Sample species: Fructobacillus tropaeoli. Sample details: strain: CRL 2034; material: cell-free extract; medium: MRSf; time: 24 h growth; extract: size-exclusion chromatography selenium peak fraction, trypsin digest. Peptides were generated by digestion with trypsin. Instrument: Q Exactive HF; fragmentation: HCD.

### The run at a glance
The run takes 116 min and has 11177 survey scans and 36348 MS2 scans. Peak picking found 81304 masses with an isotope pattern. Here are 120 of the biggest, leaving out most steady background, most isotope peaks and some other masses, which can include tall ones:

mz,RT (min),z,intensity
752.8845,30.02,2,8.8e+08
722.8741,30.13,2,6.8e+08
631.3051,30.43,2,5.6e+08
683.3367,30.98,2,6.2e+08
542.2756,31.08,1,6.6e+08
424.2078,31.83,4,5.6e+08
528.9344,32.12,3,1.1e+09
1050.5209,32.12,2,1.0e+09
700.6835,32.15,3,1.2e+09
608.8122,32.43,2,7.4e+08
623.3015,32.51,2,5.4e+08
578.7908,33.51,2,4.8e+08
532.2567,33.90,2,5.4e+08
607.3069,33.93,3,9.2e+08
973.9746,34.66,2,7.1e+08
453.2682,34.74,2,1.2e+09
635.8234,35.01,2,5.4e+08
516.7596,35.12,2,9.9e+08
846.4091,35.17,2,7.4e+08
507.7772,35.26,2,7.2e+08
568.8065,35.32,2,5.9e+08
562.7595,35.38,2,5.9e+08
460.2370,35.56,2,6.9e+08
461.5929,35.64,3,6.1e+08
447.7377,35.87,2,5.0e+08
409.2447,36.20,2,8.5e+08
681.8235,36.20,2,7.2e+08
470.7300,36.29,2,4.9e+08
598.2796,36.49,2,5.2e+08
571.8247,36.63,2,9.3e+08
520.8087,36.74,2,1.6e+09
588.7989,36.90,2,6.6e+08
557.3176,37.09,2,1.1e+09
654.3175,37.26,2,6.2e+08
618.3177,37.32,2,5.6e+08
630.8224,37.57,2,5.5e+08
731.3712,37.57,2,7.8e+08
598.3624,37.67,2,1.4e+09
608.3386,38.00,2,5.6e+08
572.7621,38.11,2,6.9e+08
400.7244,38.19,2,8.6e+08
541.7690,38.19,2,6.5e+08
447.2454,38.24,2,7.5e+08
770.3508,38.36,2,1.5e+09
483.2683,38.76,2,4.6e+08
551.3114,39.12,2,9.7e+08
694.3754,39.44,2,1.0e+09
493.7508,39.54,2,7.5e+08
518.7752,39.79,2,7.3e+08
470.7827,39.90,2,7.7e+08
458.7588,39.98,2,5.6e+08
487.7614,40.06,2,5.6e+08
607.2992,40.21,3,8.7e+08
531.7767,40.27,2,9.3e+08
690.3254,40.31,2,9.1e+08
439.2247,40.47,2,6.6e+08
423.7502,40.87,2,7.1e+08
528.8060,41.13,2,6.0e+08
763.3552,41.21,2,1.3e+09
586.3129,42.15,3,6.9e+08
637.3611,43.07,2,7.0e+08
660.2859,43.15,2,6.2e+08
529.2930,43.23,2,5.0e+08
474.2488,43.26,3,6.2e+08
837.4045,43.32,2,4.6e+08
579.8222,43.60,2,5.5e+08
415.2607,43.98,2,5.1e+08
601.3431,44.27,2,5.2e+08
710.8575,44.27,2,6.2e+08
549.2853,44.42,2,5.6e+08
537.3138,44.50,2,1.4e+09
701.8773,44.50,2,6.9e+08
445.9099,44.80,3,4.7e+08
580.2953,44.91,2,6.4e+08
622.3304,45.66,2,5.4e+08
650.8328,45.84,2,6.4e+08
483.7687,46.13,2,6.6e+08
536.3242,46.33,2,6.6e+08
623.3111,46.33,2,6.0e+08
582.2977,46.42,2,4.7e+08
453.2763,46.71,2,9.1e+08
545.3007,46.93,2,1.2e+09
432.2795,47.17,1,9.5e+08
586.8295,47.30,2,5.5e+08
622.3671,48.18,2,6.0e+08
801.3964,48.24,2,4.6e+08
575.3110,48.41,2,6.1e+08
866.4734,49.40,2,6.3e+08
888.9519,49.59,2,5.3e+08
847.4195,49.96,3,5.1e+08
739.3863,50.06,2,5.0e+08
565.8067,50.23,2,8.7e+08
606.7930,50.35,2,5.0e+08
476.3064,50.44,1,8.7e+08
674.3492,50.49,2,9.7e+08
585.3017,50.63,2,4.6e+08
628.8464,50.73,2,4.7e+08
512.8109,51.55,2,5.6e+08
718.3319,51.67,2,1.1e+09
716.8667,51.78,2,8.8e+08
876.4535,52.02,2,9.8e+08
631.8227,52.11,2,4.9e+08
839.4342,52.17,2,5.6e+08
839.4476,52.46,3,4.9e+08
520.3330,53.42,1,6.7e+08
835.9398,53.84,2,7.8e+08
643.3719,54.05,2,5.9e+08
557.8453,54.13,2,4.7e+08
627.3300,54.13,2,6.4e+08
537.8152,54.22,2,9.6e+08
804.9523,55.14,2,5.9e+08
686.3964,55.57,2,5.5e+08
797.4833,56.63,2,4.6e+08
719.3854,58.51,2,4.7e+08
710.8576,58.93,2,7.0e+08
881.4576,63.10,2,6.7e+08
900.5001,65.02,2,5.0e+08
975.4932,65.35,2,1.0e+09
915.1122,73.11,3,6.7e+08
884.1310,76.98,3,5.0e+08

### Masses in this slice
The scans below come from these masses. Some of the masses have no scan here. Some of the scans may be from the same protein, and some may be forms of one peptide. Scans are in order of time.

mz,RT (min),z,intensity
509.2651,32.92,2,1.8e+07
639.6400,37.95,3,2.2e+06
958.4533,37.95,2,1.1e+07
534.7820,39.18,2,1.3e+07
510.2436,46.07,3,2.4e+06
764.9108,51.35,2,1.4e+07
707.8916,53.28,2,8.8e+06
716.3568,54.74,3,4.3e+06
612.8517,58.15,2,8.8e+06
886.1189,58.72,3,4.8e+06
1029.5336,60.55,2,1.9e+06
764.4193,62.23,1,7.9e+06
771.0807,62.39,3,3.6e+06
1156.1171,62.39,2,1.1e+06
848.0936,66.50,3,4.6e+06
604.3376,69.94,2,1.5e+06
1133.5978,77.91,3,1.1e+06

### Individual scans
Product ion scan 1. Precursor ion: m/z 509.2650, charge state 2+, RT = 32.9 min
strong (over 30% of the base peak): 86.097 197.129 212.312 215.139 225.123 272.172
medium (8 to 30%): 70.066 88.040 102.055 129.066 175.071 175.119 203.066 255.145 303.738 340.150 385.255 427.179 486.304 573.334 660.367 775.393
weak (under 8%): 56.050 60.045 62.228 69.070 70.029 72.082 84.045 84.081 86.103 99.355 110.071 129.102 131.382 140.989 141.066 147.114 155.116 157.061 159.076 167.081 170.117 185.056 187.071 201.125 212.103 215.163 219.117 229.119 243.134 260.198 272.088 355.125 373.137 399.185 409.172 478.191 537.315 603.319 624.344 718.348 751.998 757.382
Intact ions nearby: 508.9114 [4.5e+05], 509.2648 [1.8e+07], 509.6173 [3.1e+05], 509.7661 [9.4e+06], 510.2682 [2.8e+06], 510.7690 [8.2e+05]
Assignments: 175.119 = y1 +R, 272.172 = y2 +P, 385.255 = y3 +I, 486.304 = y4 +T, 573.334 = y5 +S, 660.367 = y6 +S, 775.393 = y7 +D, 243.134 = b2 +EI, 255.145 = y2-NH3, 757.382 = y7-H2O, 225.123 = b2-H2O, 340.150 = b3-H2O, 427.179 = b4-H2O, 102.055 = a1, 215.139 = a2, 157.061 = internal-SS-H2O, 175.071 = internal-SS, 185.056 = internal-DS-H2O, 201.125 = internal-ID-CO, 203.066 = internal-DS, 229.119 = internal-ID, 60.045 = Imm-S, 70.066 = Imm-P, 84.045 = Imm-E-H2O, 86.097 = Imm-L/I, 88.040 = Imm-D
Interpretation: EIDSSTIPR
Est. probability: 0.99

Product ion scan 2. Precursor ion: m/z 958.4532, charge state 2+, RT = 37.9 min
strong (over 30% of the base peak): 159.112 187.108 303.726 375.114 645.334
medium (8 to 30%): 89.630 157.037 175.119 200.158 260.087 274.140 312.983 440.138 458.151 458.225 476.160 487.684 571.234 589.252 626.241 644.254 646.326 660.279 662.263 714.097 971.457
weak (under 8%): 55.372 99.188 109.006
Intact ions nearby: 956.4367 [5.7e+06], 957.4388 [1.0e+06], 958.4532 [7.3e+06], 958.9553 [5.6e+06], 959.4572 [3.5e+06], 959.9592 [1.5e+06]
Assignments: 175.119 = y1 +R, 645.334 = y6, 971.457 = y9 +PND, 187.108 = b2 +SV, 274.140 = b3 +S, 662.263 = b7, 644.254 = b7-H2O, 159.112 = a2, 260.087 = internal-SDG, 375.114 = internal-SDGD
Interpretation: SVSDGDTIAVPNDPSNTAR
Est. probability: 0.90

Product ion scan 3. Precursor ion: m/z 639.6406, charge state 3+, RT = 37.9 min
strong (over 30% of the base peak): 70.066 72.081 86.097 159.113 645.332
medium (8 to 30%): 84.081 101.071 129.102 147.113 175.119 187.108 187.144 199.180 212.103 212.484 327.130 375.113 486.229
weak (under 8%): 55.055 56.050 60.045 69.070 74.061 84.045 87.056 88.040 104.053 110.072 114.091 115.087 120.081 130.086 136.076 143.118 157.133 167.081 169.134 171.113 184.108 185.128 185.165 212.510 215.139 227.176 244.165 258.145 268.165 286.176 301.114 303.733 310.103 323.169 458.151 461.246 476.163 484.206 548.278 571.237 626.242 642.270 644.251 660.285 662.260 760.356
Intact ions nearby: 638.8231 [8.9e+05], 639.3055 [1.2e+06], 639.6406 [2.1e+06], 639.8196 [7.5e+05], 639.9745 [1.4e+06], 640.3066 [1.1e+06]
Assignments: 175.119 = y1 +R, 461.246 = y4 +NTA, 548.278 = y5 +S, 645.332 = y6 +P, 323.169 = y6++, 760.356 = y7 +D, 486.229 = y9++ +PN, 187.108 = b2 +SV, 662.260 = b7, 644.251 = b7-H2O, 60.045 = a1, 159.113 = a2, 143.118 = internal-AV-CO, 157.133 = internal-IA-CO, 171.113 = internal-AV, 184.108 = internal-PN-CO, 185.128 = internal-IA, 187.144 = internal-TI-CO, 212.103 = internal-PN, 215.139 = internal-TI, 268.165 = internal-AVP, 286.176 = internal-TIA, 327.130 = internal-PND, 375.113 = internal-SDGD, 70.066 = Imm-P, 72.081 = Imm-V, 74.061 = Imm-T, 86.097 = Imm-L/I, 87.056 = Imm-N, 88.040 = Imm-D
Interpretation: SVSDGDTIAVPNDPSNTAR picked at isotope +1
Est. probability: 0.90

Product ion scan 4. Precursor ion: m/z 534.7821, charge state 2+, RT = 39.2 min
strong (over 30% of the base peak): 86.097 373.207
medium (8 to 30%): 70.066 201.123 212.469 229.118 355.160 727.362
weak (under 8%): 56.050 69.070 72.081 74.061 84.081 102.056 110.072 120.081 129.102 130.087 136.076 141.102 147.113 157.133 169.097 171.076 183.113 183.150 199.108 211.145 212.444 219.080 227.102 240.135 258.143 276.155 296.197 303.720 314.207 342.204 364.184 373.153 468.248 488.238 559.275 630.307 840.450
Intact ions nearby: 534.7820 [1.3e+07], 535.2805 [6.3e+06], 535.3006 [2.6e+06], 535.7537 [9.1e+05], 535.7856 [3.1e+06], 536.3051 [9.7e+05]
Assignments: 147.113 = y1 +K, 276.155 = y2 +E, 373.207 = y3 +P, 488.238 = y4 +D, 559.275 = y5 +A, 630.307 = y6 +A, 727.362 = y7 +P, 364.184 = y7++, 840.450 = y8 +L, 229.118 = b2 +ID, 342.204 = b3 +L, 129.102 = y1-H2O, 130.087 = y1-NH3, 258.143 = y2-H2O, 201.123 = a2, 314.207 = a3, 141.102 = internal-PA-CO, 169.097 = internal-PA, 183.150 = internal-LP-CO, 199.108 = internal-PE-CO, 211.145 = internal-LP, 227.102 = internal-PE, 240.135 = internal-PAA, 355.160 = internal-PAAD, 70.066 = Imm-P, 84.081 = Imm-K-NH3, 86.097 = Imm-L/I, 102.056 = Imm-E
Interpretation: IDLPAADPEK
Est. probability: 0.99

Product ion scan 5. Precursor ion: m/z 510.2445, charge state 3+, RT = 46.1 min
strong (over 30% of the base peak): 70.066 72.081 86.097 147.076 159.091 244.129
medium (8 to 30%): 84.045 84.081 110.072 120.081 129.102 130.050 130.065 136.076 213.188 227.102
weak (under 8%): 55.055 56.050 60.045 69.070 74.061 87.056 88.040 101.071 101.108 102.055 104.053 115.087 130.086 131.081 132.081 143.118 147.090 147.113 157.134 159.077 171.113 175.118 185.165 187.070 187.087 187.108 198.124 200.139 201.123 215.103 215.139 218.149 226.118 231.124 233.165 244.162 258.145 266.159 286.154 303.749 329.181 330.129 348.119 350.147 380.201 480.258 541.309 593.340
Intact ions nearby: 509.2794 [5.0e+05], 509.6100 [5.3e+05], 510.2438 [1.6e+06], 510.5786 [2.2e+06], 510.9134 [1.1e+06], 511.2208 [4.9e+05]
Assignments: 147.076 = y1 +Q, 244.129 = y2 +P, 266.159 = b2 +KH, 380.201 = b3 +N, 130.050 = y1-NH3, 226.118 = y2-H2O, 227.102 = y2-NH3, 101.108 = a1, 286.154 = internal-WV, 350.147 = internal-YW, 70.066 = Imm-P, 72.081 = Imm-V, 84.045 = Imm-Q-NH3, 84.081 = Imm-K-NH3, 86.097 = Imm-L/I, 87.056 = Imm-N, 88.040 = Imm-D, 101.071 = Imm-Q, 110.072 = Imm-H, 136.076 = Imm-Y, 159.091 = Imm-W
Interpretation: KHNDDNYWVIPQ
Est. probability: 0.90

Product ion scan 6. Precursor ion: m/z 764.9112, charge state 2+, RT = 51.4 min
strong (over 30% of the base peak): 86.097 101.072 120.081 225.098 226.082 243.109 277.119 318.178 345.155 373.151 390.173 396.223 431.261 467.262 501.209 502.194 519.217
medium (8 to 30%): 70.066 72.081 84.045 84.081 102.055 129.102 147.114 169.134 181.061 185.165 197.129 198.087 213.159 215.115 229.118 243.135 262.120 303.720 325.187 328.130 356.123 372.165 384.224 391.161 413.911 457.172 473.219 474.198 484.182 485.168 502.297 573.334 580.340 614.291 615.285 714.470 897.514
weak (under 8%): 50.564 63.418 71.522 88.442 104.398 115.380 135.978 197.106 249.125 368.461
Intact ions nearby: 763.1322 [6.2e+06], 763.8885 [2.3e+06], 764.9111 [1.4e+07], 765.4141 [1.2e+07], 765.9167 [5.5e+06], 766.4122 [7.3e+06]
Assignments: 147.114 = y1 +K, 318.178 = y3 +GN, 431.261 = y4 +I, 502.297 = y5 +A, 573.334 = y6 +A, 897.514 = y9 +PVQ, 243.109 = b2 +QN, 390.173 = b3 +F, 519.217 = b4 +E, 129.102 = y1-H2O, 225.098 = b2-H2O, 226.082 = b2-NH3, 372.165 = b3-H2O, 373.151 = b3-NH3, 501.209 = b4-H2O, 502.194 = b4-NH3, 614.291 = b5-H2O, 101.072 = a1, 215.115 = a2, 169.134 = internal-PV-CO, 197.129 = internal-PV, 243.135 = internal-EI, 249.125 = internal-FE-CO, 262.120 = internal-NF, 277.119 = internal-FE, 325.187 = internal-PVQ, 384.224 = internal-QAAI, 391.161 = internal-NFE, 396.223 = internal-PVQA, 467.262 = internal-PVQAA, 70.066 = Imm-P, 72.081 = Imm-V, 84.045 = Imm-E-H2O, 84.081 = Imm-K-NH3, 86.097 = Imm-L/I, 102.055 = Imm-E, 120.081 = Imm-F
Interpretation: QNFEIPVQAAIGNK
Est. probability: 0.99

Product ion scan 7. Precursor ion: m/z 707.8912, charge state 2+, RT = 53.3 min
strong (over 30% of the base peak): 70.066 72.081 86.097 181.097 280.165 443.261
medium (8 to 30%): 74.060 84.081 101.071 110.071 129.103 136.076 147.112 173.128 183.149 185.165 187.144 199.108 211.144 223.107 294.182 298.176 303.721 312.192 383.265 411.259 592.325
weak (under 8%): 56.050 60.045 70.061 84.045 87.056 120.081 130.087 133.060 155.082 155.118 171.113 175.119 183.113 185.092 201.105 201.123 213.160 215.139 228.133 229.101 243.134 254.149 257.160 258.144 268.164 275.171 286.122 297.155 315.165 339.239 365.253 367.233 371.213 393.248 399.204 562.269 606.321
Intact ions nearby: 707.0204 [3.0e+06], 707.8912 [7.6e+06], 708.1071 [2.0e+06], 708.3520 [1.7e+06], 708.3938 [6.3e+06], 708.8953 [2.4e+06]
Assignments: 147.112 = y1 +K, 275.171 = y2 +Q, 443.261 = y4 +PA, 606.321 = y5 +Y, 211.144 = b2 +IP, 312.192 = b3 +T, 411.259 = b4 +V, 129.103 = y1-H2O, 130.087 = y1-NH3, 257.160 = y2-H2O, 258.144 = y2-NH3, 294.182 = b3-H2O, 393.248 = b4-H2O, 183.149 = a2, 383.265 = a4, 171.113 = internal-GL, 173.128 = internal-TV-CO, 181.097 = internal-PT-H2O, 183.113 = internal-TV-H2O, 199.108 = internal-PT, 201.105 = internal-PM-CO, 201.123 = internal-TV, 229.101 = internal-PM, 280.165 = internal-PTV-H2O, 286.122 = internal-PMG, 297.155 = internal-PAQ, 298.176 = internal-PTV, 399.204 = internal-PMGL, 562.269 = internal-PMGLY, 70.066 = Imm-P, 72.081 = Imm-V, 74.060 = Imm-T, 84.045 = Imm-Q-NH3, 84.081 = Imm-K-NH3, 86.097 = Imm-L/I, 101.071 = Imm-Q, 136.076 = Imm-Y
Interpretation: IPTVPMGLYPAQK
Est. probability: 0.99

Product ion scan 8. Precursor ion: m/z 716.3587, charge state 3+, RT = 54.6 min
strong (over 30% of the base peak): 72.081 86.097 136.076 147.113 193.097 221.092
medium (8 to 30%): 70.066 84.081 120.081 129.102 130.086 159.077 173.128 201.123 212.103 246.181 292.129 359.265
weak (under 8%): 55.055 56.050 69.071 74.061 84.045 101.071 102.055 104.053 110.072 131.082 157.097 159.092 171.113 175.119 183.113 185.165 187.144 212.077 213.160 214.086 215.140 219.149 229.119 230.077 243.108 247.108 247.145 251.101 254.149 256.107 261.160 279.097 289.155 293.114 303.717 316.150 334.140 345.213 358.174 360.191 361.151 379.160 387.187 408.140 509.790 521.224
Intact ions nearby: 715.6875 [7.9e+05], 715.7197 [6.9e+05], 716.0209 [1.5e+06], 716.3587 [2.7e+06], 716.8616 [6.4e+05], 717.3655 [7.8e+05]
Assignments: 147.113 = y1 +K, 74.061 = y1++, 246.181 = y2 +V, 359.265 = y3 +L, 509.790 = y9++, 221.092 = b2 +GY, 292.129 = b3 +A, 379.160 = b4 +S, 129.102 = y1-H2O, 130.086 = y1-NH3, 361.151 = b4-H2O, 193.097 = a2, 131.082 = internal-AS-CO, 159.077 = internal-AS, 173.128 = internal-SL-CO, 183.113 = internal-SL-H2O, 185.165 = internal-LV-CO, 201.123 = internal-SL, 213.160 = internal-LV, 229.119 = internal-LD, 251.101 = internal-DY-CO, 279.097 = internal-DY, 293.114 = internal-YE, 316.150 = internal-SLD, 387.187 = internal-ASLD, 408.140 = internal-DYE, 521.224 = internal-LDYE, 70.066 = Imm-P, 72.081 = Imm-V, 84.045 = Imm-E-H2O, 84.081 = Imm-K-NH3, 86.097 = Imm-L/I, 102.055 = Imm-E, 136.076 = Imm-Y
Interpretation: GYASLDYEIDGYRPADLVK picked at isotope +2
Est. probability: 0.55

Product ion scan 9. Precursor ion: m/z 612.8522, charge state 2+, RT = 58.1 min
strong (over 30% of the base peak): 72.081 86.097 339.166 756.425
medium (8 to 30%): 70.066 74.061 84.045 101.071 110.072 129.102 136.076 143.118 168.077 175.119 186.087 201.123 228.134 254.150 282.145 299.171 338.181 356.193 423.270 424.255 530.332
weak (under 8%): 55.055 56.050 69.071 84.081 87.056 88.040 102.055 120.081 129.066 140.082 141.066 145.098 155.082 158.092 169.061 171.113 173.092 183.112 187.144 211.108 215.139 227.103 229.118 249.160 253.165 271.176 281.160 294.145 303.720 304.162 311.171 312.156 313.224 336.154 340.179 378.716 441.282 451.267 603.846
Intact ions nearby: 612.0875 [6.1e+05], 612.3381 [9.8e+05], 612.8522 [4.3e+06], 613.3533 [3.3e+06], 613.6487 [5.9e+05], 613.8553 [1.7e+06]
Assignments: 175.119 = y1 +R, 304.162 = y2 +E, 530.332 = y4 +LL, 756.425 = y6 +PE, 378.716 = y6++, 186.087 = b2 +QG, 299.171 = b3 +I, 356.193 = b4 +G, 168.077 = b2-H2O, 169.061 = b2-NH3, 281.160 = b3-H2O, 282.145 = b3-NH3, 338.181 = b4-H2O, 339.166 = b4-NH3, 451.267 = b5-H2O, 101.071 = a1, 158.092 = a2, 271.176 = a3, 603.846 = p-H2O++, 143.118 = internal-GI-CO, 171.113 = internal-GI, 227.103 = internal-PE, 228.134 = internal-GIG, 70.066 = Imm-P, 84.045 = Imm-E-H2O, 86.097 = Imm-L/I, 102.055 = Imm-E
Interpretation: QGIGIPELLER
Est. probability: 0.99

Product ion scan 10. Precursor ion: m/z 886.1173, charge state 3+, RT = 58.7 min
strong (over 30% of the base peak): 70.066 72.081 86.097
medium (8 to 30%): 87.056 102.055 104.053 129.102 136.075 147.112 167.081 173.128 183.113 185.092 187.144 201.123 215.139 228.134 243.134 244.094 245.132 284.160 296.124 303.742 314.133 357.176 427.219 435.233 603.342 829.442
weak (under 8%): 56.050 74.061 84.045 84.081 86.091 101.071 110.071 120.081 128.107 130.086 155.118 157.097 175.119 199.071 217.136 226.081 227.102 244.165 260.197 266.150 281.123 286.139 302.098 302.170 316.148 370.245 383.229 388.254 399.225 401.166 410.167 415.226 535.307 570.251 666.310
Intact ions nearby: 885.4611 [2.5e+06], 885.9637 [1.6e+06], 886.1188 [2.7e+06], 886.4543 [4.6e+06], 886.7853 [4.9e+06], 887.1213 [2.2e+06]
Assignments: 147.112 = y1 +K, 74.061 = y1++, 260.197 = y2 +I, 388.254 = y3 +Q, 603.342 = y5 +SQ, 829.442 = y7 +PE, 415.226 = y7++, 201.123 = b2 +VT, 302.170 = b3 +T, 129.102 = y1-H2O, 130.086 = y1-NH3, 370.245 = y3-H2O, 183.113 = b2-H2O, 284.160 = b3-H2O, 383.229 = b4-H2O, 173.128 = a2, 157.097 = internal-PS-CO, 167.081 = internal-PS-H2O, 185.092 = internal-PS, 215.139 = internal-IE-CO, 217.136 = internal-LM-CO, 226.081 = internal-EN-H2O, 227.102 = internal-PE, 243.134 = internal-IE, 244.094 = internal-EN, 245.132 = internal-LM, 286.139 = internal-GEV, 296.124 = internal-PSE-H2O, 302.098 = internal-DGE, 314.133 = internal-PSE, 316.148 = internal-TVD, 357.176 = internal-IEN, 399.225 = internal-GEVL, 401.166 = internal-VDGE, 427.219 = internal-PSEL, 570.251 = internal-PESQQ, 70.066 = Imm-P, 72.081 = Imm-V, 84.045 = Imm-E-H2O, 84.081 = Imm-K-NH3, 86.097 = Imm-L/I, 87.056 = Imm-N, 101.071 = Imm-Q, 102.055 = Imm-E, 104.053 = Imm-M
Interpretation: VTTVDGEVLMIENPSELPESQQIK
Est. probability: 0.90

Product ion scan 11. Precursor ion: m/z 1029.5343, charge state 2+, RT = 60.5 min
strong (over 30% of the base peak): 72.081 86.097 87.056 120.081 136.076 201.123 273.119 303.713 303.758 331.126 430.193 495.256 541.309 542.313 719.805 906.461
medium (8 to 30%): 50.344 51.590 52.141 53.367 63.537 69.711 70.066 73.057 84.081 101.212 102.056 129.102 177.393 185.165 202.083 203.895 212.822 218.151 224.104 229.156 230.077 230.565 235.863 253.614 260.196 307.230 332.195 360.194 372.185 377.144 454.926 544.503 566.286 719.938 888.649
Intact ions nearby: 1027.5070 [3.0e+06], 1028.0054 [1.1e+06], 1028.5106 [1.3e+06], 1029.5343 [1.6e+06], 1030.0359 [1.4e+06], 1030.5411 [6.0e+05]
Assignments: 218.151 = y2 +AK, 332.195 = y3 +N, 495.256 = y4 +Y, 566.286 = y5 +A, 906.461 = y9, 201.123 = b2 +VT, 430.193 = b4 +ND, 129.102 = y1-H2O, 331.126 = internal-TND, 377.144 = internal-NDF, 70.066 = Imm-P, 72.081 = Imm-V, 84.081 = Imm-K-NH3, 86.097 = Imm-L/I, 87.056 = Imm-N, 120.081 = Imm-F, 136.076 = Imm-Y
Interpretation: VTNDFSYVILPGSVAYNAK
Est. probability: 0.90

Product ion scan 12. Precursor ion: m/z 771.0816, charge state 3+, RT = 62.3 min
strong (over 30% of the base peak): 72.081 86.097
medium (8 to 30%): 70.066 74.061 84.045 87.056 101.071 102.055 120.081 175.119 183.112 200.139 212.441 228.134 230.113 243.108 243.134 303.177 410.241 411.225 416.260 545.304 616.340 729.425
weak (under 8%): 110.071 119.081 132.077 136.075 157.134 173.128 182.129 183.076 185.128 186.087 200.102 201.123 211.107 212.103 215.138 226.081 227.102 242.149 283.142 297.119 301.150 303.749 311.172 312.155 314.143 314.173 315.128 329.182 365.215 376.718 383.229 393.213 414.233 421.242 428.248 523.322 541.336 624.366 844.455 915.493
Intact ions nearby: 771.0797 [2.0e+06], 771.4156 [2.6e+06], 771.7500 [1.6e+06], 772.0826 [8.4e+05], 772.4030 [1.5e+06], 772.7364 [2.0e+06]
Assignments: 175.119 = y1 +R, 303.177 = y2 +Q, 416.260 = y3 +L, 545.304 = y4 +E, 616.340 = y5 +A, 729.425 = y6 +L, 365.215 = y6++, 844.455 = y7 +D, 915.493 = y8 +A, 228.134 = b2 +QV, 329.182 = b3 +T, 428.248 = b4 +V, 541.336 = b5 +L, 211.107 = b2-NH3, 311.172 = b3-H2O, 312.155 = b3-NH3, 410.241 = b4-H2O, 411.225 = b4-NH3, 523.322 = b5-H2O, 624.366 = b6-H2O, 101.071 = a1, 200.139 = a2, 157.134 = internal-AL-CO, 173.128 = internal-VT-CO, 183.112 = internal-VT-H2O, 185.128 = internal-AL, 186.087 = internal-AN, 200.102 = internal-QA, 201.123 = internal-VT, 212.103 = internal-TQ-H2O, 215.138 = internal-LT, 230.113 = internal-TQ, 242.149 = internal-LQ, 243.108 = internal-NQ, 243.134 = internal-LE, 283.142 = internal-TQA-H2O, 297.119 = internal-EAN-H2O, 301.150 = internal-TQA, 314.143 = internal-ANQ, 314.173 = internal-ALE, 315.128 = internal-EAN, 414.233 = internal-LTQA, 72.081 = Imm-V, 74.061 = Imm-T, 84.045 = Imm-E-H2O, 86.097 = Imm-L/I, 87.056 = Imm-N, 102.055 = Imm-E
Interpretation: QVTVLTQALEANQADLAELQR
Est. probability: 0.99

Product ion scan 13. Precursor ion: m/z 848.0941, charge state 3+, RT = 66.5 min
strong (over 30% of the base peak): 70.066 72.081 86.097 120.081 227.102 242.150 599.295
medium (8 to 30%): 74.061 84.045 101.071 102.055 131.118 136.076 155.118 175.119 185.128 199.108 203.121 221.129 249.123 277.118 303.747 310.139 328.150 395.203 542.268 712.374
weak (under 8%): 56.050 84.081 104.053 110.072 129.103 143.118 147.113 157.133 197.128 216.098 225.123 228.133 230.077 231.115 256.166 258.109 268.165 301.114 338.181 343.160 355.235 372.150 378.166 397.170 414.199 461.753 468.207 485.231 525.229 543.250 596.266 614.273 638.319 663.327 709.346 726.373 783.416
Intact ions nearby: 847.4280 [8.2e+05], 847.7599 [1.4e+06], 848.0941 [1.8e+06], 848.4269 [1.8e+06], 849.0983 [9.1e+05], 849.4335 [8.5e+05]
Assignments: 175.119 = y1 +R, 338.181 = y2 +Y, 395.203 = y3 +G, 542.268 = y4 +F, 599.295 = y5 +G, 712.374 = y6 +L, 783.416 = y7 +A, 663.327 = y12++, 242.150 = b2 +LQ, 355.235 = b3 +L, 726.373 = b7, 225.123 = b2-NH3, 638.319 = b6-NH3, 709.346 = b7-NH3, 157.133 = internal-AL-CO, 185.128 = internal-AL, 199.108 = internal-EP-CO, 216.098 = internal-SQ, 221.129 = internal-TF-CO, 227.102 = internal-EP, 228.133 = internal-LN, 230.077 = internal-ND, 231.115 = internal-TF-H2O, 249.123 = internal-TF, 256.166 = internal-AAL, 258.109 = internal-DAA, 277.118 = internal-FE, 301.114 = internal-NDA, 310.139 = internal-PET-H2O, 328.150 = internal-PET, 343.160 = internal-LND, 372.150 = internal-NDAA, 378.166 = internal-TFE, 414.199 = internal-LNDA, 614.273 = internal-PETSQA, 70.066 = Imm-P, 74.061 = Imm-T, 84.045 = Imm-E-H2O, 86.097 = Imm-L/I, 101.071 = Imm-Q, 102.055 = Imm-E, 120.081 = Imm-F, 136.076 = Imm-Y
Interpretation: LQLNDAALTFEPETSQALGFGYR picked at isotope +1
Est. probability: 0.99

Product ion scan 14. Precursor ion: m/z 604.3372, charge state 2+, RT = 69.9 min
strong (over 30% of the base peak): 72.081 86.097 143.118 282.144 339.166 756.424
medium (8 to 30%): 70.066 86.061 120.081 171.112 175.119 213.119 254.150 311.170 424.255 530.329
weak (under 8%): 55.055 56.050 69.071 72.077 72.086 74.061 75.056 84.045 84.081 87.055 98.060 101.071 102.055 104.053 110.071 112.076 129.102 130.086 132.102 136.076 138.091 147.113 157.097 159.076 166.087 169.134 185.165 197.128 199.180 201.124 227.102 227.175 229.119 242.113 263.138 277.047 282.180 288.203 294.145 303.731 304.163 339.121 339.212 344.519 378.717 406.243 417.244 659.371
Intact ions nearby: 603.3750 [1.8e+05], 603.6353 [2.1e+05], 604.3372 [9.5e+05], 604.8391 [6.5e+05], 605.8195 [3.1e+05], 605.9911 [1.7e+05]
Against scan 9, the neutral mass is about 17.03 Da lighter. Shared peaks include scan 9's y1, y2, y4, y6 and y6++. Shifted by that mass: that scan's b3 to 282.144, b4 to 339.166.
Assignments: 175.119 = y1 +R, 304.163 = y2 +E, 417.244 = y3 +L, 530.329 = y4 +L, 659.371 = y5 +E, 756.424 = y6 +P, 378.717 = y6++, 282.144 = b3 +(pyro)-QGI, 339.166 = b4 +G, 84.045 = a1, 254.150 = a3, 311.170 = a4, 143.118 = internal-GI-CO, 171.112 = internal-GI, 199.180 = internal-LL-CO, 227.102 = internal-PE, 227.175 = internal-LL, 70.066 = Imm-P, 86.097 = Imm-L/I, 101.071 = Imm-Q, 102.055 = Imm-E
Interpretation: (pyro)-QGIGIPELLER
Est. probability: 0.99

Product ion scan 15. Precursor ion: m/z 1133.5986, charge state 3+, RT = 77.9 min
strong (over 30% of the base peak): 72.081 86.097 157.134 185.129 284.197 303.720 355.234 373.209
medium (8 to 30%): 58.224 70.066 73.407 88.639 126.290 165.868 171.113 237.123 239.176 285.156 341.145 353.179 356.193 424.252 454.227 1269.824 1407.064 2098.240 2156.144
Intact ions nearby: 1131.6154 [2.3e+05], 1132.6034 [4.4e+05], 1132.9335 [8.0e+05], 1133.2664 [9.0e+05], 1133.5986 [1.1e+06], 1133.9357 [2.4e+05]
Assignments: 373.209 = y3 +PEK, 185.129 = b2 +AI, 284.197 = b3 +V, 355.234 = b4 +A, 157.134 = a2, 171.113 = internal-VA, 285.156 = internal-VAN, 341.145 = internal-PDQ, 454.227 = internal-PDQL, 70.066 = Imm-P, 72.081 = Imm-V, 86.097 = Imm-L/I
Interpretation: AIVANPDQLILPSGIDHYSTDLAAFLSSLPEK picked at isotope +3
Est. probability: 0.55

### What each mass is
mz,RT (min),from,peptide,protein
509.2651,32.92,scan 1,EIDSSTIPR,Periplasmic component/surface antigen (NlpA) (A0ABN9YK81)
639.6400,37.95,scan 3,SVSDGDTIAVPNDPSNTAR picked at isotope +1,Periplasmic component/surface antigen (NlpA) (A0ABN9YK81)
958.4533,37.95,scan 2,SVSDGDTIAVPNDPSNTAR,Periplasmic component/surface antigen (NlpA) (A0ABN9YK81)
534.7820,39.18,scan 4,IDLPAADPEK,lepA
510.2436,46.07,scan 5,KHNDDNYWVIPQ,Periplasmic component/surface antigen (NlpA) (A0ABN9YK81)
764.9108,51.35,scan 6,QNFEIPVQAAIGNK,lepA
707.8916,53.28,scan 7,IPTVPMGLYPAQK,Periplasmic component/surface antigen (NlpA) (A0ABN9YK81)
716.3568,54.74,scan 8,GYASLDYEIDGYRPADLVK picked at isotope +2 (uncertain),"lepA, if the peptide is right"
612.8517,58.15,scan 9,QGIGIPELLER,lepA
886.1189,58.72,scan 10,VTTVDGEVLMIENPSELPESQQIK,lepA
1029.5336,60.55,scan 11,VTNDFSYVILPGSVAYNAK,Periplasmic component/surface antigen (NlpA) (A0ABN9YK81)
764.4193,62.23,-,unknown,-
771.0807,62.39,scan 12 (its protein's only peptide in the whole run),QVTVLTQALEANQADLAELQR,Uncharacterized protein (A0A3F3GZV6) (rests on one peptide)
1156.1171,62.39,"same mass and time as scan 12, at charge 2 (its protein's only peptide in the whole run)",QVTVLTQALEANQADLAELQR,Uncharacterized protein (A0A3F3GZV6) (rests on one peptide)
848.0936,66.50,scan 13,LQLNDAALTFEPETSQALGFGYR picked at isotope +1,lepA
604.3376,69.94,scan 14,(pyro)-QGIGIPELLER,lepA
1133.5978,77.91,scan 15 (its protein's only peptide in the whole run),AIVANPDQLILPSGIDHYSTDLAAFLSSLPEK picked at isotope +3 (uncertain),"Accessory Sec system protein Asp3 (A0A3F3GWX0), if the peptide is right (rests on one peptide)"

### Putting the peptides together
- Scans 1, 2, 3, 5, 7 and 11: 5 peptides of Periplasmic component/surface antigen (NlpA) (R53137_KAKDMLNK_00008, A0ABN9YK81). These scans cover residues 111-123, 128-146, 184-211 and 261-272 of its 272 residues.
- Scans 4, 6, 9, 10, 13 and 14: 5 peptides of Elongation factor 4 (lepA, A0A3F3HCZ3). These scans cover residues 145-154, 177-187, 329-351, 386-409 and 535-548 of its 617 residues. Scan 8 may belong here too.